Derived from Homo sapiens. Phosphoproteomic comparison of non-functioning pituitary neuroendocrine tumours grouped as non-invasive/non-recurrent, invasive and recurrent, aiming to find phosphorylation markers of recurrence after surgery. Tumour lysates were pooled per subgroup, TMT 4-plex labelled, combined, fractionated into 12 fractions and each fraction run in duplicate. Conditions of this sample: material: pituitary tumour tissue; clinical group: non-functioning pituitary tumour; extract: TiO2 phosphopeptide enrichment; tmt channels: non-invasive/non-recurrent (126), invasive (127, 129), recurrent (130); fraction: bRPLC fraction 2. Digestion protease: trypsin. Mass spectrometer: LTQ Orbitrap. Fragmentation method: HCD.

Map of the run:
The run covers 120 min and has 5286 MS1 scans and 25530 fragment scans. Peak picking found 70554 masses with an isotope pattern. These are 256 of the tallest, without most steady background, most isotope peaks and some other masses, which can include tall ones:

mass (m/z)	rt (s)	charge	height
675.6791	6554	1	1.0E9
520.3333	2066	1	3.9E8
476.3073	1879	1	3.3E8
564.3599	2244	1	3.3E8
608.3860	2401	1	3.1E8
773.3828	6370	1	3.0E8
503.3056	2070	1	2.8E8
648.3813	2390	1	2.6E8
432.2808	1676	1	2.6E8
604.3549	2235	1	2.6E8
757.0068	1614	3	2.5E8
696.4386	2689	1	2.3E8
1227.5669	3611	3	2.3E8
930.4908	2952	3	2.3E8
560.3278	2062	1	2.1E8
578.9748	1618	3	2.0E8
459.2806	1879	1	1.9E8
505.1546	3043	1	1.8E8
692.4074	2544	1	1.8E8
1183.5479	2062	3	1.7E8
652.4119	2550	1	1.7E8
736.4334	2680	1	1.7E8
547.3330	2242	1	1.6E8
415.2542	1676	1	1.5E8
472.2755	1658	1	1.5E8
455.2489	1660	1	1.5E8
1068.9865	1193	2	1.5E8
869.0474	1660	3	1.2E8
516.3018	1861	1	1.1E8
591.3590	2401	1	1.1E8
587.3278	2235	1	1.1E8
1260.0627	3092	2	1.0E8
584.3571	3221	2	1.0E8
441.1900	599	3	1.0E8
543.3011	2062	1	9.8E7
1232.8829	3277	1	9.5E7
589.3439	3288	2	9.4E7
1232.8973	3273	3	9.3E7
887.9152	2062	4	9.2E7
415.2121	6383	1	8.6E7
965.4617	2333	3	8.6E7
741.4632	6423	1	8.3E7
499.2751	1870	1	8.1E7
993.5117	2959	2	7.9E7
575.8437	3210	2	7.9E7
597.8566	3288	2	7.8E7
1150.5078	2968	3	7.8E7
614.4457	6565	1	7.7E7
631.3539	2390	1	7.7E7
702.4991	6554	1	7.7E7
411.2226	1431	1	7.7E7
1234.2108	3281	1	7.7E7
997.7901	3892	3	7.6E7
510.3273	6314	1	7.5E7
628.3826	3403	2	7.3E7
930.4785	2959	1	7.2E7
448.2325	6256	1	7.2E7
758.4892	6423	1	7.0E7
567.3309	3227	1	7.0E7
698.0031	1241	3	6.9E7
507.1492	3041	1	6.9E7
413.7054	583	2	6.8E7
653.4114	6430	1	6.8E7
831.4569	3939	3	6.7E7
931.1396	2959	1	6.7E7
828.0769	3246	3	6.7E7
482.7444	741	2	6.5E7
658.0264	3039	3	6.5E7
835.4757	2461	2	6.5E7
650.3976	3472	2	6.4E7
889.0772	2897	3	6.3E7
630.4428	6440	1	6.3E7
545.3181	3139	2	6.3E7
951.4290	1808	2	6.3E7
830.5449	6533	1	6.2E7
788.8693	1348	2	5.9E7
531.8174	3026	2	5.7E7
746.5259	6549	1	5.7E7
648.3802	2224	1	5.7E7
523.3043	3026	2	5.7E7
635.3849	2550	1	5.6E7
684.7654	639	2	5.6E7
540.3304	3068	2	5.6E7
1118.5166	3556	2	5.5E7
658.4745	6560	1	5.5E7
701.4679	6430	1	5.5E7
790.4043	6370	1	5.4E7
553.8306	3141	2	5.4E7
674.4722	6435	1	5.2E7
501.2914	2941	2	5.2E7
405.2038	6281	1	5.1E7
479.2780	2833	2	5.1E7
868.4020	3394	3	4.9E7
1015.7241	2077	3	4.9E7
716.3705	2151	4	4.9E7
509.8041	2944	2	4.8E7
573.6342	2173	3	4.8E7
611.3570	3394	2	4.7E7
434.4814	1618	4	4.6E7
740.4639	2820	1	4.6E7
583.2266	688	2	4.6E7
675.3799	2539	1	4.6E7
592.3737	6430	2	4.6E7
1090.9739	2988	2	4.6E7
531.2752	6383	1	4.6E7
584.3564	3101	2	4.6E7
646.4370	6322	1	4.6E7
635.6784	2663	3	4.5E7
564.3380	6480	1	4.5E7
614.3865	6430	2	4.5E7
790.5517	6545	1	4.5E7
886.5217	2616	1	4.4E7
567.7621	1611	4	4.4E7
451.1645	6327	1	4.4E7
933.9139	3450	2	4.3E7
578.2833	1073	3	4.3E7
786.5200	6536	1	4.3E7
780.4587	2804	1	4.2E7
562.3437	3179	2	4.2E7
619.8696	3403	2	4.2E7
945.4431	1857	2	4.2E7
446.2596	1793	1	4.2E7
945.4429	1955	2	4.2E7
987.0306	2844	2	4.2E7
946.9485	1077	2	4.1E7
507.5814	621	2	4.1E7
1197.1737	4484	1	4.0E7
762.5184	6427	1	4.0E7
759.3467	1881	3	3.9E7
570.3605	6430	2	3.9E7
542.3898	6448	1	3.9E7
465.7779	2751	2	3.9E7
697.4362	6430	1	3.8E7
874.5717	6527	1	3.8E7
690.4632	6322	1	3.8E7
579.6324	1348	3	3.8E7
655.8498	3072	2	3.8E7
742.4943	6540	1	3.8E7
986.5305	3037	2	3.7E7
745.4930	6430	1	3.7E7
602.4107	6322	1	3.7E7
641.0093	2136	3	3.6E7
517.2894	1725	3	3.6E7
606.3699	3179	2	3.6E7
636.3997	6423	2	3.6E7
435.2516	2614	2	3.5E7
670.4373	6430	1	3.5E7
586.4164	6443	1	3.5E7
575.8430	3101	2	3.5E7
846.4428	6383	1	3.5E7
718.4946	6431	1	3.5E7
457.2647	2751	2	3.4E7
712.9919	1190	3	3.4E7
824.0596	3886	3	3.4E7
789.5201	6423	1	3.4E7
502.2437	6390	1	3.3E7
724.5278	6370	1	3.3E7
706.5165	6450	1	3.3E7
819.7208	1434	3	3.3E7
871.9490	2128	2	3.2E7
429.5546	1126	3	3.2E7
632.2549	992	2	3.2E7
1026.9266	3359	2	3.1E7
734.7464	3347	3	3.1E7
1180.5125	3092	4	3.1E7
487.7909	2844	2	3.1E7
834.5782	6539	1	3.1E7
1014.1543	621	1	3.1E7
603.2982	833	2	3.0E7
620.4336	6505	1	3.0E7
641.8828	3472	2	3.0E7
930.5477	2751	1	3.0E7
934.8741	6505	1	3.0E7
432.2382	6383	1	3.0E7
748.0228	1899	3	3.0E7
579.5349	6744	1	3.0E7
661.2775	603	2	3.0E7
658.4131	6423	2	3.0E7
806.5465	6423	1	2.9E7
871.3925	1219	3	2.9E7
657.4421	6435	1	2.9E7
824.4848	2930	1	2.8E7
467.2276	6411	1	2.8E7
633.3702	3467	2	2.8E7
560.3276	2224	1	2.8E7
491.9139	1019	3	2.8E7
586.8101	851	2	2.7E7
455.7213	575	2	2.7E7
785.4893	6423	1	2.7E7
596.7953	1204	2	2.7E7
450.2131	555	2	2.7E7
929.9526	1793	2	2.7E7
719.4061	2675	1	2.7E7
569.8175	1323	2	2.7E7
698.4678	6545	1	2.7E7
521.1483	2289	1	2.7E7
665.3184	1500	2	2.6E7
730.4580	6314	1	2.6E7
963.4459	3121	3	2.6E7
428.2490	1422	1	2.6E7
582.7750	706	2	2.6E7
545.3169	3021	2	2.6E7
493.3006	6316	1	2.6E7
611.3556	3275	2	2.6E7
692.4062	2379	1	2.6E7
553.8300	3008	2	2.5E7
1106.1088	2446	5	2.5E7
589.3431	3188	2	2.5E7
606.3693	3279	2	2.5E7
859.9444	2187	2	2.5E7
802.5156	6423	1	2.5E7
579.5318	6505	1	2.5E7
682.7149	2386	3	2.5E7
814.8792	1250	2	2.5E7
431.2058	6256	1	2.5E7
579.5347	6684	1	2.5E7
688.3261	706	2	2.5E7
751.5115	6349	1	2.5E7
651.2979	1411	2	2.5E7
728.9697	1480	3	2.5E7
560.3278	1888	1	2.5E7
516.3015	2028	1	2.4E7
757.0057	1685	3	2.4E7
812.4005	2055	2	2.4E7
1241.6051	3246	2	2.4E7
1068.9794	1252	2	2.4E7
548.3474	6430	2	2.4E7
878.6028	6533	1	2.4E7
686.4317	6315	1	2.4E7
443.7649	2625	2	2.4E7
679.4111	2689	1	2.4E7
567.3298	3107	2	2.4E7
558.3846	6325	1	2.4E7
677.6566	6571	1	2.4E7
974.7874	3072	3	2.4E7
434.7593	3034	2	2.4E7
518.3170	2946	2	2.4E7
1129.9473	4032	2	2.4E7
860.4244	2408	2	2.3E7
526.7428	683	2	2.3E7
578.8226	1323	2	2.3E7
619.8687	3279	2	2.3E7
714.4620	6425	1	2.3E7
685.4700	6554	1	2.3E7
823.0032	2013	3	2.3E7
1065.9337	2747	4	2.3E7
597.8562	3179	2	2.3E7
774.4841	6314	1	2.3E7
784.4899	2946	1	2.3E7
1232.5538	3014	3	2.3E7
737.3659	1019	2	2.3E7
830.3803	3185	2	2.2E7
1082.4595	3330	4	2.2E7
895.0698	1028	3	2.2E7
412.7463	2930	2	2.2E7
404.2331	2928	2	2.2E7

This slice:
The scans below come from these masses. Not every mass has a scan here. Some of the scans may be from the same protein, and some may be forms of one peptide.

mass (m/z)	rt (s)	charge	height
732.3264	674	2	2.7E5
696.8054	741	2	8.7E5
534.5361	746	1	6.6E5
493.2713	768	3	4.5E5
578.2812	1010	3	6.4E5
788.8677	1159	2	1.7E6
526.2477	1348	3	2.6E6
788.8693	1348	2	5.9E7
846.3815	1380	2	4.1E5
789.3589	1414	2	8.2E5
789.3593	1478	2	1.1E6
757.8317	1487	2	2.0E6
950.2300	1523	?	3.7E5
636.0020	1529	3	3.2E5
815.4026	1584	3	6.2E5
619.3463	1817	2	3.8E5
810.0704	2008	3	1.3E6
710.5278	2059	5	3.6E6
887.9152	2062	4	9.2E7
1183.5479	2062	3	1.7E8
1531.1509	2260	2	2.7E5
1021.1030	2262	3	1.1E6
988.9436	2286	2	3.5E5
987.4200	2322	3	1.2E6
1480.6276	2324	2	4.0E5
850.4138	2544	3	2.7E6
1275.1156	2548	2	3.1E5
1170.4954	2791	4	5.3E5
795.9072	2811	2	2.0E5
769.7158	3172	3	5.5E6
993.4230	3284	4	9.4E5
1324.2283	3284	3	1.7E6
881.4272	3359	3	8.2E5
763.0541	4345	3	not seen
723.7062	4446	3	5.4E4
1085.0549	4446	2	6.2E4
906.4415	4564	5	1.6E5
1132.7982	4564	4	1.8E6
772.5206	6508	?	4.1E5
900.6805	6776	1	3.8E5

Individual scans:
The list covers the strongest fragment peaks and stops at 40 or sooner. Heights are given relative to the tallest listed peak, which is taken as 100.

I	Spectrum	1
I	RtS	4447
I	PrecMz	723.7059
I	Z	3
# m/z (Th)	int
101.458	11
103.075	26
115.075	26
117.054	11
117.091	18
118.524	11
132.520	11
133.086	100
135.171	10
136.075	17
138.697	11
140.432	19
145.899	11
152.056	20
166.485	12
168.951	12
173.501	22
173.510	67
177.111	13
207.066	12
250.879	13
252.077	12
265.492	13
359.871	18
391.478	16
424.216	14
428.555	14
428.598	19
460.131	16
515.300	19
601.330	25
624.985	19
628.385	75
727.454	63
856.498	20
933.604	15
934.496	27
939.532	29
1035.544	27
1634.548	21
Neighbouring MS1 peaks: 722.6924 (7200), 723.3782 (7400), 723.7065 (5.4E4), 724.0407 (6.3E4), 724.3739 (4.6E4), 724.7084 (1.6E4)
Sequences that fit:
#1 [+229.1629]-LDGLVET[+79.9663]PTGYIESLPR [confident, 98%]
Ions assigned:
136.08 → Imm-Y
515.30 → b3
601.33 → y5
628.39 → b4
727.45 → b5
856.50 → b6
934.50 → y8
939.53 → b7-H3PO4
1035.54 → y9

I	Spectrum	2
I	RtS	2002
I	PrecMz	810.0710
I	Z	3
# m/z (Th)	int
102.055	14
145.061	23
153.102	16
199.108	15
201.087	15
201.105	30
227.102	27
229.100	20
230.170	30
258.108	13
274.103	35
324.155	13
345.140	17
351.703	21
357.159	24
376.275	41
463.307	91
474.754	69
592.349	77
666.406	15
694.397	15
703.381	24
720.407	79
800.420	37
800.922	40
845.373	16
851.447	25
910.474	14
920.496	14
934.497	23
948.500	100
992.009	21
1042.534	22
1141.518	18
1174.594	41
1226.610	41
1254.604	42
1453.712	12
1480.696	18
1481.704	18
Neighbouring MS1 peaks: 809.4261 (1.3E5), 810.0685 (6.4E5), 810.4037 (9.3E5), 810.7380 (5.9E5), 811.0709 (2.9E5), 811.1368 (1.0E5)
Sequences that fit:
#1 SGEATDGARPQALPEPMQESK[+229.1629] [confident, 99%]
Ions assigned:
102.06 → Imm-E
145.06 → b2
199.11 → int(PE-CO)
201.09 → int(EA)
201.11 → int(PM-CO)
227.10 → int(PE)
229.10 → int(PM)
230.17 → tag ion
258.11 → int(QE)
274.10 → b3
324.16 → int(PEP)
345.14 → b4
351.70 → y4-H2O++
357.16 → int(PMQ)
376.28 → y1
463.31 → y2
474.75 → y6++
592.35 → y3
703.38 → y4-NH3
720.41 → y4
845.37 → b9
851.45 → y5
934.50 → y15++
948.50 → y6
992.01 → y16++
1042.53 → y17++
1141.52 → b12
1174.59 → y8
1226.61 → a13
1254.60 → b13
1480.70 → b15
1481.70 → b15 isotope

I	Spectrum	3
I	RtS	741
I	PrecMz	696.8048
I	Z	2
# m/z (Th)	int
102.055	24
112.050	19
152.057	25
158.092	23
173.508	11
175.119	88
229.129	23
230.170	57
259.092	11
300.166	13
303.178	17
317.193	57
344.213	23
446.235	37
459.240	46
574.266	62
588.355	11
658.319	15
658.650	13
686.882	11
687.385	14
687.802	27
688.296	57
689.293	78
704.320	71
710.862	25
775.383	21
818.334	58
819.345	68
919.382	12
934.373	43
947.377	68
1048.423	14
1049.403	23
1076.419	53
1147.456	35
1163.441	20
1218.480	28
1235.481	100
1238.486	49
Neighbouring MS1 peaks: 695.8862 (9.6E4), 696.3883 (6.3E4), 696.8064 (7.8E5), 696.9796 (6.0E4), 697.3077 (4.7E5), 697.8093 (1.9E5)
Sequences that fit:
#1 [+229.1629]-NDDDEEEAAR [confident, 99%]
Ions assigned:
102.06 → Imm-E
158.09 → y1-NH3
175.12 → y1
229.13 → y2-NH3
230.17 → tag ion
259.09 → int(EE)
300.17 → y3-NH3
317.19 → y3
344.21 → b1
446.24 → y4
459.24 → b2
574.27 → b3
687.80 → prec-H2O++
688.30 → prec-NH3++
689.29 → b4
704.32 → y6
818.33 → b5
819.35 → y7
919.38 → a6
934.37 → y8
947.38 → b6
1048.42 → a7
1049.40 → y9
1076.42 → b7
1147.46 → b8

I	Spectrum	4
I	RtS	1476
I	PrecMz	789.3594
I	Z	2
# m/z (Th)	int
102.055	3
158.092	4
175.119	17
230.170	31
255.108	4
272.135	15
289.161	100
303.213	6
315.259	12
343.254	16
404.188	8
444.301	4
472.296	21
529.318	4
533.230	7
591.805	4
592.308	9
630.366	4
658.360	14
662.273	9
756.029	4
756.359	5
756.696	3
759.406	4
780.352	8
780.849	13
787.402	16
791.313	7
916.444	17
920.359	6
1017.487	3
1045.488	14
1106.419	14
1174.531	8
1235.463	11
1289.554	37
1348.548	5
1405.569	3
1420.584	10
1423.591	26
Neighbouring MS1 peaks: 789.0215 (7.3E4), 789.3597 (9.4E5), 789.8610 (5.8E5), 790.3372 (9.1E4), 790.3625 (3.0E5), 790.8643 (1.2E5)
Sequences that fit:
#1 [+229.1629]-LEGQ[+0.9840]EEEEDNR [confident, 99%]
Ions assigned:
102.06 → Imm-E
158.09 → y1-NH3
175.12 → y1
230.17 → tag ion
272.14 → y2-NH3
289.16 → y2
315.26 → a1
343.25 → b1
404.19 → y3
444.30 → a2
472.30 → b2
529.32 → b3
533.23 → y4
630.37 → a4
658.36 → b4
662.27 → y5
759.41 → a5
780.35 → prec-H2O++
780.85 → prec-NH3++
787.40 → b5
791.31 → y6
916.44 → b6
920.36 → y7
1017.49 → a7
1045.49 → b7
1106.42 → y9
1174.53 → b8
1235.46 → y10
1289.55 → b9

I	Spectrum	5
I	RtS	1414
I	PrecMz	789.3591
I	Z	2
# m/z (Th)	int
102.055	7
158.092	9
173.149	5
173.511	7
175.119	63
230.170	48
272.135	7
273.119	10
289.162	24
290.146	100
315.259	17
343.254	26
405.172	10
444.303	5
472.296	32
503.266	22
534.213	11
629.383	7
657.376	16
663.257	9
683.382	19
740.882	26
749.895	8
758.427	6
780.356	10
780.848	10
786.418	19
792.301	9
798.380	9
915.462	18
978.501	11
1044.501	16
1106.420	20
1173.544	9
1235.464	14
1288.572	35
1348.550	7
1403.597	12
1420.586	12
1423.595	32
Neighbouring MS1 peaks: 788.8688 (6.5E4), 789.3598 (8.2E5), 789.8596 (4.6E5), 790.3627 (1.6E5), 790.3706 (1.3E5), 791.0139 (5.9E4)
Same precursor as scan 4. A modification may sit on another residue here, which would move the fragments between the two sites. Shared peaks include scan 4's b1, b2, y1, y9 and y10.
Sequences that fit:
#1 [+229.1629]-LEGQEEEEDN[+0.9840]R [confident, 99%]
Ions assigned:
102.06 → Imm-E
158.09 → y1-NH3
175.12 → y1
230.17 → tag ion
272.14 → y2-H2O
273.12 → y2-NH3
290.15 → y2
315.26 → a1
343.25 → b1
405.17 → y3
444.30 → a2
472.30 → b2
534.21 → y4
629.38 → a4
657.38 → b4
663.26 → y5
758.43 → a5
780.36 → prec-H2O++
780.85 → prec-NH3++
786.42 → b5
792.30 → y6
915.46 → b6
1044.50 → b7
1106.42 → y9
1173.54 → b8
1235.46 → y10
1288.57 → b9
1403.60 → b10

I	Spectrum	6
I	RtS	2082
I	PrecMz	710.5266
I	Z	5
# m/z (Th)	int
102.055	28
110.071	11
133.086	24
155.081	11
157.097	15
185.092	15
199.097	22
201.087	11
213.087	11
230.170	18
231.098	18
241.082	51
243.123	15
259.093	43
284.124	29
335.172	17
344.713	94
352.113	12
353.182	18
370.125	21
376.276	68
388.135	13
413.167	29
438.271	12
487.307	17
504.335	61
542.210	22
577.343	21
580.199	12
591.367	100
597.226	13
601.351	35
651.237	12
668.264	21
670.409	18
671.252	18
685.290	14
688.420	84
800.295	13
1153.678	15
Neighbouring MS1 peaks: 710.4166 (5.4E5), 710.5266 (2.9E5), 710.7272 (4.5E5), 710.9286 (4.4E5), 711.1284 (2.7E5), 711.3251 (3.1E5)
Sequences that fit:
#1 AEGNNQAPGEEEEEEEEATNTHPPASLPSQK[+229.1629] [possible, 60%]
Ions assigned:
102.06 → Imm-E
110.07 → Imm-H
155.08 → int(PG)
157.10 → int(PS-CO)
185.09 → int(PS)
201.09 → b2
230.17 → tag ion
231.10 → int(EE-CO)
241.08 → int(EE-H2O)
259.09 → int(EE)
284.12 → int(PGE)
344.71 → y4++
353.18 → int(PPAS)
370.13 → int(EEE-H2O)
376.28 → y1
388.14 → int(EEE)
413.17 → int(PGEE)
487.31 → y2-NH3
504.34 → y2
542.21 → int(PGEEE)
577.34 → y9++
591.37 → y3
597.23 → b6-NH3
668.26 → b7-NH3
670.41 → y4-H2O
671.25 → int(PGEEEE)
685.29 → b7
688.42 → y4
1153.68 → y9

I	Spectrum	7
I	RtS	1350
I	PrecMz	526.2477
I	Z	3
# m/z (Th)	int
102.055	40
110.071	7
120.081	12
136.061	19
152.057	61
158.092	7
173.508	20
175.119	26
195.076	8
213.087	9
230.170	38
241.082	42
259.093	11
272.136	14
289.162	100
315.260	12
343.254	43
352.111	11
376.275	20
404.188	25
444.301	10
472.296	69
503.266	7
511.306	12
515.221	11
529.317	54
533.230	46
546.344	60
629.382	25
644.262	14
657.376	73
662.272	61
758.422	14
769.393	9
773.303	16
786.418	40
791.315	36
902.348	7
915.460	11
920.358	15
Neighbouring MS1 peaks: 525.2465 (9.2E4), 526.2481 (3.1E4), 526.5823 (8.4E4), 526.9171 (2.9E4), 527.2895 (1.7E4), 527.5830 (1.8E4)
Against scan 5, this peptide measures about 0.98 Da lighter. The peaks in common include that scan's b1, b2, b4, b5, b6 and y1. Moved by the same mass: that scan's y2 to 289.16, y3 to 404.19, y4 to 533.23, y5 to 662.27, y6 to 791.32.
Sequences that fit:
#1 [+229.1629]-LEGQEEEEDNR [confident, 99%]
Ions assigned:
102.06 → Imm-E
158.09 → y1-NH3
175.12 → y1
230.17 → tag ion
241.08 → int(EE-H2O)
259.09 → int(EE)
272.14 → y2-NH3
289.16 → y2
315.26 → a1
343.25 → b1
404.19 → y3
444.30 → a2
472.30 → b2
511.31 → b3-H2O
515.22 → y4-H2O
529.32 → b3
533.23 → y4
629.38 → a4
644.26 → y5-H2O
657.38 → b4
662.27 → y5
758.42 → a5
769.39 → b5-NH3
773.30 → y6-H2O
786.42 → b5
791.32 → y6
902.35 → y7-H2O
915.46 → b6
920.36 → y7

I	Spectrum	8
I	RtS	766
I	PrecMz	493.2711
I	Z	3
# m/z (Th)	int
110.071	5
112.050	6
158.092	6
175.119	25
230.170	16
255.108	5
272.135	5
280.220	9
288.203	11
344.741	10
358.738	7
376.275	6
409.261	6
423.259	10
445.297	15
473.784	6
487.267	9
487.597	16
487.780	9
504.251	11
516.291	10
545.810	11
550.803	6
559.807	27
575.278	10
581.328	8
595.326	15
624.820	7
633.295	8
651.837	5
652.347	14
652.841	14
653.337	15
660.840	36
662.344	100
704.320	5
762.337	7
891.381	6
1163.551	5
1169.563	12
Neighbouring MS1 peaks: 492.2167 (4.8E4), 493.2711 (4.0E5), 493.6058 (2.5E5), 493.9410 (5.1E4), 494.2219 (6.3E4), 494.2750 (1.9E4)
Sequences that fit:
#1 [+229.1629]-K[+229.1629]EEEGSANR [confident, 99%]
Ions assigned:
158.09 → y1-NH3
175.12 → y1
230.17 → tag ion
272.14 → y2-NH3
358.74 → b2++
423.26 → b3++
487.27 → prec-H2O+++
487.60 → prec-NH3+++
487.78 → b4++
504.25 → y5
516.29 → b5++
550.80 → b6-H2O++
559.81 → b6++
595.33 → b7++
633.30 → y6
652.35 → b8++
762.34 → y7
891.38 → y8

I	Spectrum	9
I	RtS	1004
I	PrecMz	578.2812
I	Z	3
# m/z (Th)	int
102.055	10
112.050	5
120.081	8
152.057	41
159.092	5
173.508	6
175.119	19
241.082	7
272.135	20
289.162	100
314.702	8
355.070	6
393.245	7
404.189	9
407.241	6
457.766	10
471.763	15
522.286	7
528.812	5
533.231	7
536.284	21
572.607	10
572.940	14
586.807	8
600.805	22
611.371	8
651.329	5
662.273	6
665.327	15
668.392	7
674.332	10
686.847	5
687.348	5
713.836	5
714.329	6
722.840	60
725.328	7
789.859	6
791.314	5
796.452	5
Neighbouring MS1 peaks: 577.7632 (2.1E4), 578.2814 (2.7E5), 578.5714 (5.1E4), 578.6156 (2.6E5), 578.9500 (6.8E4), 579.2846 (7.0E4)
Against scan 7, the neutral mass is about 156.10 Da heavier. The peaks in common include scan 7's y1, y2, y3, y4, y5 and y6.
Sequences that fit:
#1 [+229.1629]-RLEGQEEEEDNR [confident, 99%]
Ions assigned:
102.06 → Imm-E
175.12 → y1
272.14 → y2-NH3
289.16 → y2
314.70 → b3++
404.19 → y3
407.24 → b5++
471.76 → b6++
533.23 → y4
536.28 → b7++
572.61 → prec-NH3+++
572.94 → prec-NH3+++ isotope
600.81 → b8++
611.37 → b3-NH3
662.27 → y5
665.33 → b9++
668.39 → b4-NH3
713.84 → b10-H2O++
714.33 → b10-NH3++
722.84 → b10++
791.31 → y6
796.45 → b5-NH3

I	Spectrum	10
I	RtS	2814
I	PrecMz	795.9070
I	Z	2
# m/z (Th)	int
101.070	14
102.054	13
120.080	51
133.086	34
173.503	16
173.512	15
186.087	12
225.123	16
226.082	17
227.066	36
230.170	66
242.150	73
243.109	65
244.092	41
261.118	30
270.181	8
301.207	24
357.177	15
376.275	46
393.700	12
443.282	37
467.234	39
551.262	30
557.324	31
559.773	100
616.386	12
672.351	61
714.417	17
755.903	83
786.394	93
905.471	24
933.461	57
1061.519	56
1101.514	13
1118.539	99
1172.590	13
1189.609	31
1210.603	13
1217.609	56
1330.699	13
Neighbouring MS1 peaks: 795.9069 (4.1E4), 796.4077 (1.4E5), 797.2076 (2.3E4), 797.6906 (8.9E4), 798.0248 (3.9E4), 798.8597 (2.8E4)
Sequences that fit:
#1 [+229.1629]-GGVNDNFQGVLQN [confident, 99%]
Ions assigned:
101.07 → Imm-Q
120.08 → Imm-F
186.09 → int(QG)
230.17 → tag ion
242.15 → int(LQ)
243.11 → y2-H2O
244.09 → y2-NH3
261.12 → y2
270.18 → int(GVL)
357.18 → y3-NH3
443.28 → b3
557.32 → b4
672.35 → b5
786.39 → b6
905.47 → a7
933.46 → b7
1061.52 → b8
1101.51 → b9-NH3
1118.54 → b9
1189.61 → a10
1217.61 → b10
1330.70 → b11

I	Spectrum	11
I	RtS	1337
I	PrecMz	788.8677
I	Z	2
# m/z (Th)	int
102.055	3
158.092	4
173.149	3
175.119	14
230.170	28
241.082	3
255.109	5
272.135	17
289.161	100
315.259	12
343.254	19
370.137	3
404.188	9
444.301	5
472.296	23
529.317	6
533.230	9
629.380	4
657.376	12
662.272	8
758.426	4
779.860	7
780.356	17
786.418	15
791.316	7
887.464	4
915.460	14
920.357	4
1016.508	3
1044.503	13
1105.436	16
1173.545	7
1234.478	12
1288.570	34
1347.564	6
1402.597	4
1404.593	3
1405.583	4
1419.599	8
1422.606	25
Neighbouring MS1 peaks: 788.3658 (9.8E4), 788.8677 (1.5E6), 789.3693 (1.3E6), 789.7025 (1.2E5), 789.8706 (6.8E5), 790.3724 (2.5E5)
The same neutral mass as scan 7, at another charge and at about the same time. Recurring here: that scan's b6, y1, y2, y3, y4, y5, y6 and y7.
Sequences that fit:
#1 [+229.1629]-LEGQEEEEDNR [confident, 99%]
Ions assigned:
102.06 → Imm-E
158.09 → y1-NH3
175.12 → y1
230.17 → tag ion
272.14 → y2-NH3
289.16 → y2
315.26 → a1
343.25 → b1
404.19 → y3
444.30 → a2
472.30 → b2
529.32 → b3
533.23 → y4
629.38 → a4
657.38 → b4
662.27 → y5
758.43 → a5
779.86 → prec-H2O++
780.36 → prec-NH3++
786.42 → b5
791.32 → y6
887.46 → a6
915.46 → b6
920.36 → y7
1016.51 → a7
1044.50 → b7
1105.44 → y9
1173.55 → b8
1234.48 → y10
1288.57 → b9

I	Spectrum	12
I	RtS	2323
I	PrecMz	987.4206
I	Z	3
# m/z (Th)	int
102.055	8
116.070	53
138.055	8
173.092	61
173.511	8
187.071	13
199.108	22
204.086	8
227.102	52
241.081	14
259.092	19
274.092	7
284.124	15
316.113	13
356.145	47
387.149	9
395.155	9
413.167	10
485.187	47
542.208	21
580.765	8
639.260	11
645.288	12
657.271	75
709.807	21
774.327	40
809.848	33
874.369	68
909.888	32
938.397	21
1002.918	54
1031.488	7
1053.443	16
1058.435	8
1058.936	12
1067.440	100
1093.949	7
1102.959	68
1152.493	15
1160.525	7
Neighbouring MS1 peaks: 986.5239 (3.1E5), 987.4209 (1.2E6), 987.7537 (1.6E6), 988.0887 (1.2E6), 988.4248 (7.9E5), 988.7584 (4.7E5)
Sequences that fit:
#1 [+229.1629]-REEEEEEEEEAEAGEEAVPEEEGP [confident, 99%]
Ions assigned:
102.06 → Imm-E
116.07 → y1
173.09 → y2
187.07 → int(GE)
199.11 → int(PE-CO)
227.10 → int(PE)
241.08 → int(EE-H2O)
259.09 → int(EE)
284.12 → y3-H2O
316.11 → int(GEE)
356.15 → int(PEE)
387.15 → int(EAGE)
413.17 → y4-H2O
485.19 → int(PEEE)
542.21 → y5-H2O
580.77 → b7++
639.26 → y6-H2O
645.29 → b8++
657.27 → y6
709.81 → b9++
774.33 → b10++
809.85 → b11++
874.37 → b12++
909.89 → b13++
938.40 → b14++
1002.92 → b15++
1031.49 → b6
1058.44 → b16-H2O++
1058.94 → b16-NH3++
1067.44 → b16++
1093.95 → b17-H2O++
1102.96 → b17++
1152.49 → b18++
1160.53 → b7

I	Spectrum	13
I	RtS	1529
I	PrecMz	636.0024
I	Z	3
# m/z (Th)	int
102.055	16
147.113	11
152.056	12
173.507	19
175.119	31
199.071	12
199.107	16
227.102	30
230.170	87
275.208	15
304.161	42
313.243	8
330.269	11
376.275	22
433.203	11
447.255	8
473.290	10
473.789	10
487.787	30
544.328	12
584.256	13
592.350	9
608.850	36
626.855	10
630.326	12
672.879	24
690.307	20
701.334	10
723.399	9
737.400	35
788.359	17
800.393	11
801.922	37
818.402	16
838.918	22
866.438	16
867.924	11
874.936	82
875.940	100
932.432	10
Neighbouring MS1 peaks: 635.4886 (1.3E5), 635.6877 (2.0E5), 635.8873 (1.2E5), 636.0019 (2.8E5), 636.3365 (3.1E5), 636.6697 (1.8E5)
Sequences that fit:
#1 [+229.1629]-GGK[+229.1629]SGELEQEEER [confident, 99%]
Ions assigned:
102.06 → Imm-E
175.12 → y1
230.17 → tag ion
304.16 → y2
433.20 → y3
487.79 → b6++
544.33 → b7++
608.85 → b8++
630.33 → prec-NH3+++
672.88 → b9++
690.31 → y5
737.40 → b10++
801.92 → b11++
866.44 → b12++
932.43 → y7

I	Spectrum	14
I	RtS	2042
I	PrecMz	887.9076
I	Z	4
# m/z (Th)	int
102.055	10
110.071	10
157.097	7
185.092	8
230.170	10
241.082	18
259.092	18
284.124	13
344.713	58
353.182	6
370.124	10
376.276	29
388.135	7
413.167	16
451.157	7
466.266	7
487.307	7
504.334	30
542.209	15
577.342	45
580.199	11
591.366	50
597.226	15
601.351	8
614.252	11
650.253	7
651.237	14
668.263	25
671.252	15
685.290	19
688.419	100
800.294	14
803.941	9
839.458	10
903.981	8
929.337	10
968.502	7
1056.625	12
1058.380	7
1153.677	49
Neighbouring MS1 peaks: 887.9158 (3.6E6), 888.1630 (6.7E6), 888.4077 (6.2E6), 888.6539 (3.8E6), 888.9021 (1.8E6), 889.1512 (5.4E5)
Sequences that fit:
#1 AEGNNQAPGEEEEEEEEATNTHPPASLPSQK[+229.1629] [probable, 90%]
Ions assigned:
102.06 → Imm-E
110.07 → Imm-H
157.10 → int(PS-CO)
185.09 → int(PS)
230.17 → tag ion
241.08 → int(EE-H2O)
259.09 → int(EE)
284.12 → int(PGE)
344.71 → y4++
353.18 → int(PPAS)
370.12 → int(EEE-H2O)
376.28 → y1
388.14 → int(EEE)
413.17 → int(PGEE)
466.27 → int(PPASL)
487.31 → y2-NH3
504.33 → y2
542.21 → int(PGEEE)
577.34 → y9++
591.37 → y3
597.23 → b6-NH3
614.25 → b6
668.26 → b7-NH3
671.25 → int(PGEEEE)
685.29 → b7
688.42 → y4
803.94 → y13++
839.46 → y14++
903.98 → y15++
968.50 → y16++
1056.63 → y8
1153.68 → y9

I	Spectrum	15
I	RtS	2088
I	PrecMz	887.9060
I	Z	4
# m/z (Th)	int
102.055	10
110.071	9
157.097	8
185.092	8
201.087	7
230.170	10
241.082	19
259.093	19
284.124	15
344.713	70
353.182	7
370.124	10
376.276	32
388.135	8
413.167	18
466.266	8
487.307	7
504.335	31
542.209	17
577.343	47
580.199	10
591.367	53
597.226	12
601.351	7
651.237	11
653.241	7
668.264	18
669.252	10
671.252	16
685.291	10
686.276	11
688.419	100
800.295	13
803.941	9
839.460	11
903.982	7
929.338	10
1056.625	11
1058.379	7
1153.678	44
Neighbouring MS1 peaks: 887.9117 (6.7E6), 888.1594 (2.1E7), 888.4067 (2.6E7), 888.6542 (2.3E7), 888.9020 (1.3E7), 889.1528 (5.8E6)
The same precursor as scan 14. Recurring here: scan 14's y4, y4++, y8, y9, y9++, y13++, y14++ and y15++.
Sequences that fit:
#1 AEGNNQAPGEEEEEEEEATNTHPPASLPSQK[+229.1629] [probable, 90%]
Ions assigned:
102.06 → Imm-E
110.07 → Imm-H
157.10 → int(PS-CO)
185.09 → int(PS)
201.09 → b2
230.17 → tag ion
241.08 → int(EE-H2O)
259.09 → int(EE)
284.12 → int(PGE)
344.71 → y4++
353.18 → int(PPAS)
370.12 → int(EEE-H2O)
376.28 → y1
388.14 → int(EEE)
413.17 → int(PGEE)
466.27 → int(PPASL)
487.31 → y2-NH3
504.34 → y2
542.21 → int(PGEEE)
577.34 → y9++
591.37 → y3
597.23 → b6-NH3
668.26 → b7-NH3
671.25 → int(PGEEEE)
685.29 → b7
688.42 → y4
803.94 → y13++
839.46 → y14++
903.98 → y15++
1056.63 → y8
1153.68 → y9

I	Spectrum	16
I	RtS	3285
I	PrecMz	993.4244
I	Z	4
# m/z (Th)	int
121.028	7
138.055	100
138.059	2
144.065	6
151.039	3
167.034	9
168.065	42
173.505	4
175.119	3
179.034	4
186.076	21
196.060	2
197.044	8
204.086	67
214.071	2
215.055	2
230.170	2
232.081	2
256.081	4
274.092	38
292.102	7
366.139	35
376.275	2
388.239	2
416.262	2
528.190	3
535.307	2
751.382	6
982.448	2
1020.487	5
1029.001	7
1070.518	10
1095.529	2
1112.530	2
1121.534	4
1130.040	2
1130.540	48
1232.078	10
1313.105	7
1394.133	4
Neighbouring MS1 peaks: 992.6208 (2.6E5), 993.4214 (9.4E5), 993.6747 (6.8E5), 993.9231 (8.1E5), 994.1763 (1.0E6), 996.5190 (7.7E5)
Sequences that fit:
#1 [+229.1629]-GTFTDC[+57.0215]ALAN[+1913.6770]MTEQIR [probable, 90%]
Ions assigned:
138.06 → ox HexNAc fragment
144.07 → ox HexNAc fragment
168.07 → ox HexNAc-2H2O
175.12 → y1
186.08 → ox HexNAc-H2O
204.09 → ox HexNAc
230.17 → tag ion
274.09 → ox NeuAc-H2O
292.10 → ox NeuAc
366.14 → ox HexHexNAc
388.24 → b2
416.26 → y3
528.19 → ox Hex2HexNAc
535.31 → b3
751.38 → b5
982.45 → b7
1029.00 → Y0++
1095.53 → b8
1130.54 → Y1++
1232.08 → Y2++
1313.11 → Y3++
1394.13 → Y4++

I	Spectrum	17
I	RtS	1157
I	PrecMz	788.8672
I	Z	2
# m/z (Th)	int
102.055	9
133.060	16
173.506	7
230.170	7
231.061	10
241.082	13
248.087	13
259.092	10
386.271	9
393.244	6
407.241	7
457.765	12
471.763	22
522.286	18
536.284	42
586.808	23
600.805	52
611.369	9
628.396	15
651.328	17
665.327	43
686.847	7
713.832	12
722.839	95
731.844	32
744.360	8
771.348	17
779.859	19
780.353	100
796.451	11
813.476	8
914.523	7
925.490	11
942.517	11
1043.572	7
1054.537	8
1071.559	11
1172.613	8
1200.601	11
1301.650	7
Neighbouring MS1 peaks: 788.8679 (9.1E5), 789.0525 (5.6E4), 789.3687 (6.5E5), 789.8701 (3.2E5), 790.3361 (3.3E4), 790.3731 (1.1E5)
Compared with scan 9, this peptide measures about 156.10 Da lighter. The peaks in common include that scan's b5++, b6++, b7++, b8++, b9++ and b10++. Shifted by that mass: scan 9's y2 to 133.06 (y1 here), y3 to 248.09 (y2 here).
Sequences that fit:
#1 [+229.1629]-RLEGQEEEEDN [confident, 99%]
Ions assigned:
102.06 → Imm-E
133.06 → y1
230.17 → tag ion
231.06 → y2-NH3
241.08 → int(EE-H2O)
248.09 → y2
259.09 → int(EE)
386.27 → b1
407.24 → b5++
471.76 → b6++
536.28 → b7++
600.81 → b8++
611.37 → b3-NH3
628.40 → b3
665.33 → b9++
713.83 → b10-H2O++
722.84 → b10++
779.86 → prec-H2O++
780.35 → prec-NH3++
796.45 → b5-NH3
813.48 → b5
914.52 → a6
925.49 → b6-NH3
942.52 → b6
1043.57 → a7
1054.54 → b7-NH3
1071.56 → b7
1172.61 → a8
1200.60 → b8

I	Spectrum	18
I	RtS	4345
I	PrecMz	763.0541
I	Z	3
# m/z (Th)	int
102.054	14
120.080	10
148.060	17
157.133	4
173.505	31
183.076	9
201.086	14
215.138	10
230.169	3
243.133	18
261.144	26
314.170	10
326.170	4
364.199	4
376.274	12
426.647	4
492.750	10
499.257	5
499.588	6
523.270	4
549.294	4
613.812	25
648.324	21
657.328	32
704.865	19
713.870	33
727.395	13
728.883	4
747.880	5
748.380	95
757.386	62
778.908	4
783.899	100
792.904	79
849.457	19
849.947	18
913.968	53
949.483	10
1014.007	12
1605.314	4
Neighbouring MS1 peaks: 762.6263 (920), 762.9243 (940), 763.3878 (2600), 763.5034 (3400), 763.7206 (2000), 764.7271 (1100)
Sequences that fit:
#1 [+229.1629]-RPEDQELESLSAIEAELE [confident, 99%]
Ions assigned:
102.05 → Imm-E
148.06 → y1
183.08 → int(EA-H2O)
201.09 → int(EA)
230.17 → tag ion
243.13 → y2-H2O
261.14 → y2
314.17 → int(AIE)
364.20 → b4++
492.75 → b6++
549.29 → b7++
613.81 → b8++
648.32 → b9-H2O++
657.33 → b9++
704.87 → b10-H2O++
713.87 → b10++
727.40 → b4
748.38 → b11-H2O++
757.39 → b11++
783.90 → b12-H2O++
792.90 → b12++
913.97 → b14++
949.48 → b15++
1014.01 → b16++

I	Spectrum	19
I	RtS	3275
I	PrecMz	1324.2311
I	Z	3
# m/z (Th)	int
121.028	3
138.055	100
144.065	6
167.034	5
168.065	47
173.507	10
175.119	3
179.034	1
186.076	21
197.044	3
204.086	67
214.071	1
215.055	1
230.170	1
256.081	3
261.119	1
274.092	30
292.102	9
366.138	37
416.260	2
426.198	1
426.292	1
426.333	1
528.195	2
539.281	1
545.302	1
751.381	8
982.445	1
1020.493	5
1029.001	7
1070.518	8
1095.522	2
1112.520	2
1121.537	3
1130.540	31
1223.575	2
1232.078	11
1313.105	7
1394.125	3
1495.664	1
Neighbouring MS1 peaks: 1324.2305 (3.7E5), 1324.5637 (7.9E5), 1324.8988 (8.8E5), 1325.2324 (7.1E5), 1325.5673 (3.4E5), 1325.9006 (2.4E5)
Sequences that fit:
#1 [+229.1629]-GTFTDC[+57.0215]ALAN[+1913.6770]MTEQIR [probable, 90%]
Ions assigned:
138.06 → ox HexNAc fragment
144.07 → ox HexNAc fragment
168.07 → ox HexNAc-2H2O
175.12 → y1
186.08 → ox HexNAc-H2O
204.09 → ox HexNAc
230.17 → tag ion
274.09 → ox NeuAc-H2O
292.10 → ox NeuAc
366.14 → ox HexHexNAc
416.26 → y3
528.20 → ox Hex2HexNAc
545.30 → y4
751.38 → b5
982.45 → b7
1029.00 → Y0++
1095.52 → b8
1130.54 → Y1++
1232.08 → Y2++
1313.11 → Y3++
1394.13 → Y4++
1495.66 → b12-NH3

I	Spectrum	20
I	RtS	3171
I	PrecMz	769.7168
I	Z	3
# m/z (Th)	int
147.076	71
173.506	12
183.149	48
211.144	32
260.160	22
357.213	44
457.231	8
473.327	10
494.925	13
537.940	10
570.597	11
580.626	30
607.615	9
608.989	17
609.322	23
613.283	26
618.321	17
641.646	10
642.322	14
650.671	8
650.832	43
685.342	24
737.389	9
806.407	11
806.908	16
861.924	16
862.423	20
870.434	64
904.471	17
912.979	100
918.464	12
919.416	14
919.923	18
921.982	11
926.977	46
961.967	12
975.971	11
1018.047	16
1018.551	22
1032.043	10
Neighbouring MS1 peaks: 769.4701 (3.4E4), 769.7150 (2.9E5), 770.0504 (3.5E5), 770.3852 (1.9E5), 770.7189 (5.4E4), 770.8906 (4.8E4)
Sequences that fit:
#1 [+229.1629]-GWRPSSREDS[+79.9663]LEAGLPLQ [probable, 85%]
Ions assigned:
147.08 → y1
183.15 → int(LP-CO)
211.14 → int(LP)
260.16 → y2
357.21 → y3
642.32 → b9-NH3++
650.83 → b9++
685.34 → b10-H3PO4++
806.41 → b12-H3PO4++
806.91 → b12-H3PO4++ isotope
870.43 → b14-H3PO4++
919.42 → b14++
919.92 → b14++ isotope
926.98 → b15-H3PO4++
975.97 → b15++
1032.04 → b17-H3PO4++

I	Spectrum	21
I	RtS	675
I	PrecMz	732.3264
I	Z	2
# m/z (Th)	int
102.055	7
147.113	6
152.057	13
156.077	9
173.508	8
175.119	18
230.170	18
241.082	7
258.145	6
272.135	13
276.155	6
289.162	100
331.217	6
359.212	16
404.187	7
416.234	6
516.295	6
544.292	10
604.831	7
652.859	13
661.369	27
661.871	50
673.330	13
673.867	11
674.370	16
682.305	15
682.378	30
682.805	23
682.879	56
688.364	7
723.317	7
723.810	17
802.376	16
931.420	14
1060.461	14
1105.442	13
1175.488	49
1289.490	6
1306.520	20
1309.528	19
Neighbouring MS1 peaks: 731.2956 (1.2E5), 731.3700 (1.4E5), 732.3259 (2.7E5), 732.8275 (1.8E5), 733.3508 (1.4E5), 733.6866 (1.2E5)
Relative to scan 11, this peptide measures about 113.08 Da lighter. Recurring here: that scan's y1, y2, y3 and y9. Shifted by that mass: scan 11's b2 to 359.21 (b1 here), b3 to 416.23 (b2 here), b4 to 544.29 (b3 here), b5 to 673.33 (b4 here), b6 to 802.38 (b5 here).
Sequences that fit:
#1 [+229.1629]-EGQEEEEDNR [confident, 99%]
Ions assigned:
102.06 → Imm-E
175.12 → y1
230.17 → tag ion
272.14 → y2-NH3
289.16 → y2
331.22 → a1
359.21 → b1
404.19 → y3
416.23 → b2
516.30 → a3
544.29 → b3
673.33 → b4
723.32 → prec-H2O++
723.81 → prec-NH3++
802.38 → b5
931.42 → b6
1060.46 → b7
1105.44 → y9
1175.49 → b8

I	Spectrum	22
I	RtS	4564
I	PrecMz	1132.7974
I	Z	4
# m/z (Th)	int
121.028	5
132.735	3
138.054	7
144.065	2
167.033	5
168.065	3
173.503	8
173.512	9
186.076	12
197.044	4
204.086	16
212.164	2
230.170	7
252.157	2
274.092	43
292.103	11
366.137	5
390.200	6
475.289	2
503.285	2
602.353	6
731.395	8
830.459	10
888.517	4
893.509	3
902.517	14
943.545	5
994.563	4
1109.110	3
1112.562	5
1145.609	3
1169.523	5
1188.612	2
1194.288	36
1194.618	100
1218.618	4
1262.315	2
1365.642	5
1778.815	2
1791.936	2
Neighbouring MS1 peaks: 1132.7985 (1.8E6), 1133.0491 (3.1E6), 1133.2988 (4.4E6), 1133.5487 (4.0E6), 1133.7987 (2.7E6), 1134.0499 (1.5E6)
Sequences that fit:
#1 [+229.1629]-C[+57.0215]IVEVISDTLSK[+229.1629]PSPMPVSQEC[+57.0215]FETLR and O-linked sugar of composition HexNAc1Hex1NeuAc2 (+947.323 Da), position not fixed by the fragments [probable, 90%]
Ions assigned:
138.05 → ox HexNAc fragment
144.07 → ox HexNAc fragment
168.07 → ox HexNAc-2H2O
186.08 → ox HexNAc-H2O
204.09 → ox HexNAc
230.17 → tag ion
274.09 → ox NeuAc-H2O
292.10 → ox NeuAc
366.14 → ox HexHexNAc
390.20 → b1
475.29 → a2
503.29 → b2
602.35 → b3
731.40 → b4
830.46 → b5
893.51 → b12-H2O++
902.52 → b12++
943.55 → b6
994.56 → b14++
1145.61 → b8
1169.52 → y9
1194.29 → Y0+++
1194.62 → Y0+++ isotope
1218.62 → y19++
1365.64 → y11

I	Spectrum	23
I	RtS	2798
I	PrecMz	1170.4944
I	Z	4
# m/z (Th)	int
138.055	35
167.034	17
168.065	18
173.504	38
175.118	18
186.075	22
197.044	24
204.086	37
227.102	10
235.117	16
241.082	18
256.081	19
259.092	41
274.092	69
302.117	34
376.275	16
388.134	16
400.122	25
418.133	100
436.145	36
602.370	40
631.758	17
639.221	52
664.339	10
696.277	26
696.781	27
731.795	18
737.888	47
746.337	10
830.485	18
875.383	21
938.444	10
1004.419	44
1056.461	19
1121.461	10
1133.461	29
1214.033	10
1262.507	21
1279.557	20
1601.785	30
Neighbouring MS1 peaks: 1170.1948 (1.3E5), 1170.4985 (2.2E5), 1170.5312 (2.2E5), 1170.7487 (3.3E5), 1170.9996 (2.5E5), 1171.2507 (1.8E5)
Sequences that fit:
#1 [+229.1629]-EEEEEEEEEAEAGEEAVPEEEGPT[+79.9663]VVLNPHPS[+79.9663]LGY[+79.9663]K[+229.1629] [possible, 40%]
Ions assigned:
376.28 → y1
746.34 → b4
875.38 → b5
1004.42 → b6
1133.46 → b7
1262.51 → b8

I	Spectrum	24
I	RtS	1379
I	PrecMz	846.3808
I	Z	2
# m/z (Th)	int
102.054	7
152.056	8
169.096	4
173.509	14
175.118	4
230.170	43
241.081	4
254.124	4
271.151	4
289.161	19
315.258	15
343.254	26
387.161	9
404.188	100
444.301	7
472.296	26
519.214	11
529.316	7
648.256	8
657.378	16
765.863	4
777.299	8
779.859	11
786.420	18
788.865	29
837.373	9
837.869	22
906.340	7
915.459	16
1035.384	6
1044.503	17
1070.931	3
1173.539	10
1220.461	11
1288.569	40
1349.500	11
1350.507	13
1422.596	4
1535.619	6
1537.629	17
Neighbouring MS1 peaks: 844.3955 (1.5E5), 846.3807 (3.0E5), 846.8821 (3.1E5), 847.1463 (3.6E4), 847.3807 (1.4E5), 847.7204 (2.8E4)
Relative to scan 7, this peptide measures about 115.03 Da heavier. The peaks in common include that scan's b1, b2, b3, b4, b5 and b6. Shifted by that mass: scan 7's y2 to 404.19 (y3 here), y3 to 519.21 (y4 here), y4 to 648.26 (y5 here), y5 to 777.30 (y6 here), y6 to 906.34 (y7 here).
Sequences that fit:
#1 [+229.1629]-LEGQEEEEDNRD [confident, 99%]
Ions assigned:
102.05 → Imm-E
230.17 → tag ion
271.15 → int(NR)
315.26 → a1
343.25 → b1
387.16 → y3-NH3
404.19 → y3
444.30 → a2
472.30 → b2
519.21 → y4
529.32 → b3
648.26 → y5
657.38 → b4
777.30 → y6
779.86 → b11++
786.42 → b5
837.37 → prec-H2O++
837.87 → prec-NH3++
906.34 → y7
915.46 → b6
1035.38 → y8
1044.50 → b7
1173.54 → b8
1220.46 → y10
1288.57 → b9
1349.50 → y11
1350.51 → y11 isotope

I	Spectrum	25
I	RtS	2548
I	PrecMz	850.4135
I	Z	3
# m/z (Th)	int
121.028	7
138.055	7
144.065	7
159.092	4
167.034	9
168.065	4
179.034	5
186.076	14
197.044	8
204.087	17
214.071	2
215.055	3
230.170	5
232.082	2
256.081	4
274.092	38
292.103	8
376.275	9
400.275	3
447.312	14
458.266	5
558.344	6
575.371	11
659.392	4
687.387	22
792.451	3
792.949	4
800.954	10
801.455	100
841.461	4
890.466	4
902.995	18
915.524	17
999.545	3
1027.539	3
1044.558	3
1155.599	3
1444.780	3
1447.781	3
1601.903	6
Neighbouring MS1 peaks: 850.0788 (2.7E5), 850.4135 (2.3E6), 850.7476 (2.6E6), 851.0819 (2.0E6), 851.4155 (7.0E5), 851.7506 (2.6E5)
Sequences that fit:
#1 [+229.1629]-GLS[+947.3230]AEPGWQAK[+229.1629] [probable, 90%]
Ions assigned:
138.06 → ox HexNAc fragment
144.07 → ox HexNAc fragment
159.09 → Imm-W
168.07 → ox HexNAc-2H2O
186.08 → ox HexNAc-H2O
204.09 → ox HexNAc
230.17 → tag ion
274.09 → ox NeuAc-H2O
292.10 → ox NeuAc
376.28 → y1
400.28 → b2
447.31 → y2
458.27 → y6++
558.34 → b4
575.37 → y3
659.39 → a5
687.39 → b5
841.46 → b7
903.00 → Y1++
915.52 → y6
999.55 → a8
1027.54 → b8
1044.56 → y7
1155.60 → b9
1601.90 → Y0

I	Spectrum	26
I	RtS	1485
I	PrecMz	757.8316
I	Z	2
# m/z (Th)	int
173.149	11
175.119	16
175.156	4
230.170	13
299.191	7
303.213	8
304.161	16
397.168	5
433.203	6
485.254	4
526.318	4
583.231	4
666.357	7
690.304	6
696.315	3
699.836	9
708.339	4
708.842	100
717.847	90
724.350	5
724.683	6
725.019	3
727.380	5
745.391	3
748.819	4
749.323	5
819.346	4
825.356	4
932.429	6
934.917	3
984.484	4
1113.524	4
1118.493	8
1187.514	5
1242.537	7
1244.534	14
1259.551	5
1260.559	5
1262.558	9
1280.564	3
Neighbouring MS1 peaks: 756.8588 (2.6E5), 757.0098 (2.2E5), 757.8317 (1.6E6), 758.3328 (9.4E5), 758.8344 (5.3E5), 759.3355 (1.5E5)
Compared with scan 13, the neutral mass is about 391.34 Da lighter. Shared peaks include that scan's y1, y2, y3, y5 and y7.
Sequences that fit:
#1 [+229.1629]-S[+79.9663]GELEQEEER [confident, 99%]
Ions assigned:
175.12 → y1
230.17 → tag ion
304.16 → y2
397.17 → b1
433.20 → y3
485.25 → b3-H3PO4
583.23 → b3
690.30 → y5
696.32 → b4
708.84 → prec-H3PO4++
727.38 → b5-H3PO4
748.82 → prec-H2O++
749.32 → prec-NH3++
819.35 → y6
825.36 → b5
932.43 → y7
984.48 → b7-H3PO4
1113.52 → b8-H3PO4
1118.49 → y9

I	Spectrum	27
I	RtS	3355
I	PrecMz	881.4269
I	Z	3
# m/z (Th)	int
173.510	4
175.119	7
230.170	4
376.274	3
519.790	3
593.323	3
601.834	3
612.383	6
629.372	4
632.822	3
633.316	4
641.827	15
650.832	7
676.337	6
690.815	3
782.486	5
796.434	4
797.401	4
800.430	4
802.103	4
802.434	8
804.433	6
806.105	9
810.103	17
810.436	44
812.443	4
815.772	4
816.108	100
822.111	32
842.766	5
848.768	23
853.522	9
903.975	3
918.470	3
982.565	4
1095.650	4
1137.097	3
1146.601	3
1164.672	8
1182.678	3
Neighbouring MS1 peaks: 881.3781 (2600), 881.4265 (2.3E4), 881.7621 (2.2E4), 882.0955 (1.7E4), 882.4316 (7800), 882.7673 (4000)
Sequences that fit:
#1 [+229.1629]-GWRPS[+79.9663]SREDS[+79.9663]LEAGLPLQVR [possible, 45%]
#2 [+229.1629]-GWRPSS[+79.9663]REDS[+79.9663]LEAGLPLQVR [possible, 40%]
The peaks do not settle the modification site.
Ions assigned (top candidate):
175.12 → y1
230.17 → tag ion
519.79 → b7-H3PO4++
612.38 → y5
629.37 → b3
641.83 → b9-H3PO4++
690.82 → b9++
782.49 → y7
848.77 → prec-H3PO4+++
853.52 → y8
982.57 → y9
1095.65 → y10
1164.67 → y11-H3PO4

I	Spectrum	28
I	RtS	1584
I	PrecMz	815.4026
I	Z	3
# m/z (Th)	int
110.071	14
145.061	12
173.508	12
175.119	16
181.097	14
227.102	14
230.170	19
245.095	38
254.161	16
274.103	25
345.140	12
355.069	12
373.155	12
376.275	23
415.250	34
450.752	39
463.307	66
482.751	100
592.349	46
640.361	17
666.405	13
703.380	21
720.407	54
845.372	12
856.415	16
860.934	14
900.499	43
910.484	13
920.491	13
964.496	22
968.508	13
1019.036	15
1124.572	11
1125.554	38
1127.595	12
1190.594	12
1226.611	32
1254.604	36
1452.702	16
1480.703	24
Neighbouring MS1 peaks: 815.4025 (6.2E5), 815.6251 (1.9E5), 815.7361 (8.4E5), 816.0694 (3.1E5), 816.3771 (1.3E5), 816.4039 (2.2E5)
Relative to scan 2, this peptide measures about 15.99 Da heavier. Shared peaks include that scan's b4, b9, b13, b15, y1, y2, y3 and y4. Shifted by that mass, divided by the ion's charge: scan 2's y6 to 964.50, y6++ to 482.75, y8 to 1190.59.
Sequences that fit:
#1 SGEATDGARPQALPEPM[+15.9949]QESK[+229.1629] [likely, 65%]
#2 SGEATDGARPQALPEP[+15.9949]MQESK[+229.1629] [unlikely, 30%]
The peaks do not settle the modification site.
Ions assigned (top candidate):
145.06 → b2
227.10 → int(PE)
230.17 → tag ion
245.10 → int(PM[+15.9949])
254.16 → int(RP)
274.10 → b3
345.14 → b4
373.16 → int(PM[+15.9949]Q)
376.28 → y1
450.75 → y6-CH4SO++
463.31 → y2
482.75 → y6++
592.35 → y3
703.38 → y4-NH3
720.41 → y4
845.37 → b9
900.50 → y6-CH4SO
964.50 → y6
1190.59 → y8
1226.61 → a13
1254.60 → b13
1452.70 → a15
1480.70 → b15

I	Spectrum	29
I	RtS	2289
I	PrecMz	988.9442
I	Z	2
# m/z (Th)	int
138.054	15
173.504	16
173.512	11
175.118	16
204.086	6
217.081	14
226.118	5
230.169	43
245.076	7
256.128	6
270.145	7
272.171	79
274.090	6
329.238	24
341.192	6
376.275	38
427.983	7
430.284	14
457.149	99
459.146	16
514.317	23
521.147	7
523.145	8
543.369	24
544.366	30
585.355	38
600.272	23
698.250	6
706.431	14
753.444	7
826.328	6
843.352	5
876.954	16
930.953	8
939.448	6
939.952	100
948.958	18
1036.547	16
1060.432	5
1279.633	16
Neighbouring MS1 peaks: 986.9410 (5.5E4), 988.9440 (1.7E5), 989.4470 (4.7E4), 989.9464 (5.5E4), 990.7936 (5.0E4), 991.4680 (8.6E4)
Sequences that fit:
#1 [+229.1629]-VTLYNTDQDGSDS[+79.9663]PR [confident, 98%]
Ions assigned:
175.12 → y1
217.08 → int(TD)
230.17 → tag ion
272.17 → y2
329.24 → b1
341.19 → y3-H3PO4
430.28 → b2
543.37 → b3
600.27 → y6-H3PO4
698.25 → y6
706.43 → b4
843.35 → y8-H3PO4
939.95 → prec-H3PO4++
1036.55 → b7
1279.63 → b9

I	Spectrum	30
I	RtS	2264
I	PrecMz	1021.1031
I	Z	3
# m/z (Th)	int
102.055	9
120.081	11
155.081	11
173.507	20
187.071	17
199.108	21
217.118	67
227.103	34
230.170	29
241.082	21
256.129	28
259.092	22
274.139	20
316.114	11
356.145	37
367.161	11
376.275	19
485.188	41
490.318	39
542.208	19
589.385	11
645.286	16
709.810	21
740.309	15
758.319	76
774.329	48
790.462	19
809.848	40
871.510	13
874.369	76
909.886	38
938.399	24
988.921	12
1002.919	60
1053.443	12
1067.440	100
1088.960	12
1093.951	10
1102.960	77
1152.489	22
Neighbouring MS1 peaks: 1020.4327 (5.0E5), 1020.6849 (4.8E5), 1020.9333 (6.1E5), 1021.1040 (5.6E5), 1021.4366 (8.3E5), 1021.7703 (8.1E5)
Compared with scan 12, this peptide measures about 101.05 Da heavier. Shared peaks include scan 12's b11++, b12++, b13++, b14++, b15++, b16++, b17++ and b18++. Moved by the same mass: that scan's y1 to 217.12 (y2 here), y2 to 274.14 (y3 here), y6 to 758.32 (y7 here).
Sequences that fit:
#1 [+229.1629]-REEEEEEEEEAEAGEEAVPEEEGPT [confident, 99%]
Ions assigned:
102.06 → y1-H2O
155.08 → int(GP)
187.07 → int(GE)
199.11 → y2-H2O
217.12 → y2
227.10 → int(PE)
230.17 → tag ion
241.08 → int(EE-H2O)
256.13 → y3-H2O
259.09 → int(EE)
274.14 → y3
316.11 → int(GEE)
356.15 → int(PEE)
485.19 → int(PEEE)
542.21 → int(PEEEG)
645.29 → b8++
709.81 → b9++
740.31 → y7-H2O
758.32 → y7
774.33 → b10++
809.85 → b11++
874.37 → b12++
909.89 → b13++
938.40 → b14++
1002.92 → b15++
1067.44 → b16++
1093.95 → b17-H2O++
1102.96 → b17++
1152.49 → b18++

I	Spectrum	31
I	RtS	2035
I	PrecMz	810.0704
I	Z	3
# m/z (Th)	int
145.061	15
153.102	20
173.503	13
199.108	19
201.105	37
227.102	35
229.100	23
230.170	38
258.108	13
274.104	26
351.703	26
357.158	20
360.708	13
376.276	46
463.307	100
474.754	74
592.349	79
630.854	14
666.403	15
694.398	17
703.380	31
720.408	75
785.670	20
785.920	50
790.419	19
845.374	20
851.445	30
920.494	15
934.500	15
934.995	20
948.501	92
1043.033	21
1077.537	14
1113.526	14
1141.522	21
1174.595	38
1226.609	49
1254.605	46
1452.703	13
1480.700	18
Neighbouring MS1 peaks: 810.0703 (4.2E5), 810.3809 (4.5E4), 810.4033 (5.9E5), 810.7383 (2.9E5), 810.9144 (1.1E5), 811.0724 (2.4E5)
The same precursor as scan 2. Recurring here: scan 2's y2, y3, y4, y5, y6, y6++, y8 and y15++.
Sequences that fit:
#1 SGEATDGARPQALPEPMQESK[+229.1629] [confident, 99%]
Ions assigned:
145.06 → b2
199.11 → int(PE-CO)
201.11 → int(PM-CO)
227.10 → int(PE)
229.10 → int(PM)
230.17 → tag ion
258.11 → int(QE)
274.10 → b3
351.70 → y4-H2O++
357.16 → int(PMQ)
360.71 → y4++
376.28 → y1
463.31 → y2
474.75 → y6++
592.35 → y3
703.38 → y4-NH3
720.41 → y4
845.37 → b9
851.45 → y5
934.50 → y15++
935.00 → y15++ isotope
948.50 → y6
1077.54 → y7
1113.53 → a12
1141.52 → b12
1174.60 → y8
1226.61 → a13
1254.61 → b13
1452.70 → a15
1480.70 → b15

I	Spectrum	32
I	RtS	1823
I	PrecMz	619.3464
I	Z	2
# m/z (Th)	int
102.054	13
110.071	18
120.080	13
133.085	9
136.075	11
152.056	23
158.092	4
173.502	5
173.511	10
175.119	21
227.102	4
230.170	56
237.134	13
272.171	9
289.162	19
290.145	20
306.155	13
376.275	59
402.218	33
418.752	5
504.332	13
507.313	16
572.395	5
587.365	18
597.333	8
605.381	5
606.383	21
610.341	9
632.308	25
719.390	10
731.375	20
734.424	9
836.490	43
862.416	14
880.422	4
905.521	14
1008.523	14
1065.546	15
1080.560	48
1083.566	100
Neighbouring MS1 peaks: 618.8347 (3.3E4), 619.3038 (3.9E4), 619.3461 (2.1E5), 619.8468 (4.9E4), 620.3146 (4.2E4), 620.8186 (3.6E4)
Sequences that fit:
#1 [+229.1629]-GDTEVMK[+229.1629] [probable, 95%]
Ions assigned:
102.05 → Imm-E
230.17 → tag ion
376.28 → y1
402.22 → b2
507.31 → y2
606.38 → y3
610.34 → prec-H2O++
632.31 → b4
731.38 → b5
862.42 → b6

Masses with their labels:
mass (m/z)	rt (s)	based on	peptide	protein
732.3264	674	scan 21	[+229.1629]-EGQEEEEDNR	CHGA
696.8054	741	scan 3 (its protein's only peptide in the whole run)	[+229.1629]-NDDDEEEAAR	CALD1 (rests on one peptide)
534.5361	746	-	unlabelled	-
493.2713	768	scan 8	[+229.1629]-K[+229.1629]EEEGSANR	CHGA
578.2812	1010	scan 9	[+229.1629]-RLEGQEEEEDNR	CHGA
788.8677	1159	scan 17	[+229.1629]-RLEGQEEEEDN	CHGA
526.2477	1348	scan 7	[+229.1629]-LEGQEEEEDNR	CHGA
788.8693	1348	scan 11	[+229.1629]-LEGQEEEEDNR	CHGA
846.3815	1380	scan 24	[+229.1629]-LEGQEEEEDNRD	CHGA
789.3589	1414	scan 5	[+229.1629]-LEGQEEEEDN[+0.9840]R	CHGA
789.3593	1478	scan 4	[+229.1629]-LEGQ[+0.9840]EEEEDNR	CHGA
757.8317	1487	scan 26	[+229.1629]-S[+79.9663]GELEQEEER	CHGA
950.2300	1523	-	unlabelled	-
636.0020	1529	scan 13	[+229.1629]-GGK[+229.1629]SGELEQEEER	CHGA
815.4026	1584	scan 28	SGEATDGARPQALPEPM[+15.9949]QESK[+229.1629] (site uncertain)	CHGA
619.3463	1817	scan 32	[+229.1629]-GDTEVMK[+229.1629]	CHGA
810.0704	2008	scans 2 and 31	SGEATDGARPQALPEPMQESK[+229.1629]	CHGA
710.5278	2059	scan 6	AEGNNQAPGEEEEEEEEATNTHPPASLPSQK[+229.1629] (uncertain)	CHGA, if the peptide is right
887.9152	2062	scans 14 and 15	AEGNNQAPGEEEEEEEEATNTHPPASLPSQK[+229.1629]	CHGA
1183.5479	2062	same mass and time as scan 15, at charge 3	AEGNNQAPGEEEEEEEEATNTHPPASLPSQK[+229.1629]	CHGA
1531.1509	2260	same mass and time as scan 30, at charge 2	[+229.1629]-REEEEEEEEEAEAGEEAVPEEEGPT	CHGA
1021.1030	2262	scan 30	[+229.1629]-REEEEEEEEEAEAGEEAVPEEEGPT	CHGA
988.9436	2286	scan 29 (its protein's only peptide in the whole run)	[+229.1629]-VTLYNTDQDGSDS[+79.9663]PR	FOXJ3 (rests on one peptide)
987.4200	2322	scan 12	[+229.1629]-REEEEEEEEEAEAGEEAVPEEEGP	CHGA
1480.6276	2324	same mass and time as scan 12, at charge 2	[+229.1629]-REEEEEEEEEAEAGEEAVPEEEGP	CHGA
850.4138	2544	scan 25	[+229.1629]-GLS[+947.3230]AEPGWQAK[+229.1629]	CHGA
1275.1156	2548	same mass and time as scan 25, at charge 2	[+229.1629]-GLS[+947.3230]AEPGWQAK[+229.1629]	CHGA
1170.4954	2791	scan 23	[+229.1629]-EEEEEEEEEAEAGEEAVPEEEGPT[+79.9663]VVLNPHPS[+79.9663]LGY[+79.9663]K[+229.1629] (only a guess)	CHGA, if the peptide is right
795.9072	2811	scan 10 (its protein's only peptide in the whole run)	[+229.1629]-GGVNDNFQGVLQN	THBS1 (rests on one peptide)
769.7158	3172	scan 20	[+229.1629]-GWRPSSREDS[+79.9663]LEAGLPLQ	CHGA
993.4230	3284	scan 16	[+229.1629]-GTFTDC[+57.0215]ALAN[+1913.6770]MTEQIR	COL6A2
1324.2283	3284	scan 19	[+229.1629]-GTFTDC[+57.0215]ALAN[+1913.6770]MTEQIR	COL6A2
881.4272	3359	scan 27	[+229.1629]-GWRPS[+79.9663]SREDS[+79.9663]LEAGLPLQVR (site uncertain)	CHGA
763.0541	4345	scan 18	[+229.1629]-RPEDQELESLSAIEAELE	CHGA
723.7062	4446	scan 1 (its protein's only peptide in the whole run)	[+229.1629]-LDGLVET[+79.9663]PTGYIESLPR	NAP1L1 (rests on one peptide)
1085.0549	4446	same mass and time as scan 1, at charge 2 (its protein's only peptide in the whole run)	[+229.1629]-LDGLVET[+79.9663]PTGYIESLPR	NAP1L1 (rests on one peptide)
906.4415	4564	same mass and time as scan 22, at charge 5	[+229.1629]-C[+57.0215]IVEVISDTLSK[+229.1629]PSPMPVSQEC[+57.0215]FETLR plus O-linked sugar of composition HexNAc1Hex1NeuAc2 (+947.323 Da), site not determined	CHGA
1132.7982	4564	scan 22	[+229.1629]-C[+57.0215]IVEVISDTLSK[+229.1629]PSPMPVSQEC[+57.0215]FETLR + O-linked sugar of composition HexNAc1Hex1NeuAc2 (+947.323 Da) (site open)	CHGA
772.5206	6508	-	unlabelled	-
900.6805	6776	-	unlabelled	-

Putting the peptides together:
- Scans 2, 4, 5, 7, 8, 9, 11, 12, 13, 14, 15, 17, 18, 20, 21, 22, 24, 25, 26, 27, 28, 30, 31 and 32: 18 peptides of Chromogranin-A (CHGA, P10645). These scans cover residues 28-61, 142-193, 216-251, 319-331, 357-369, 393-412 and 419-445 of its 457 residues. Scans 6 and 23 may belong here too.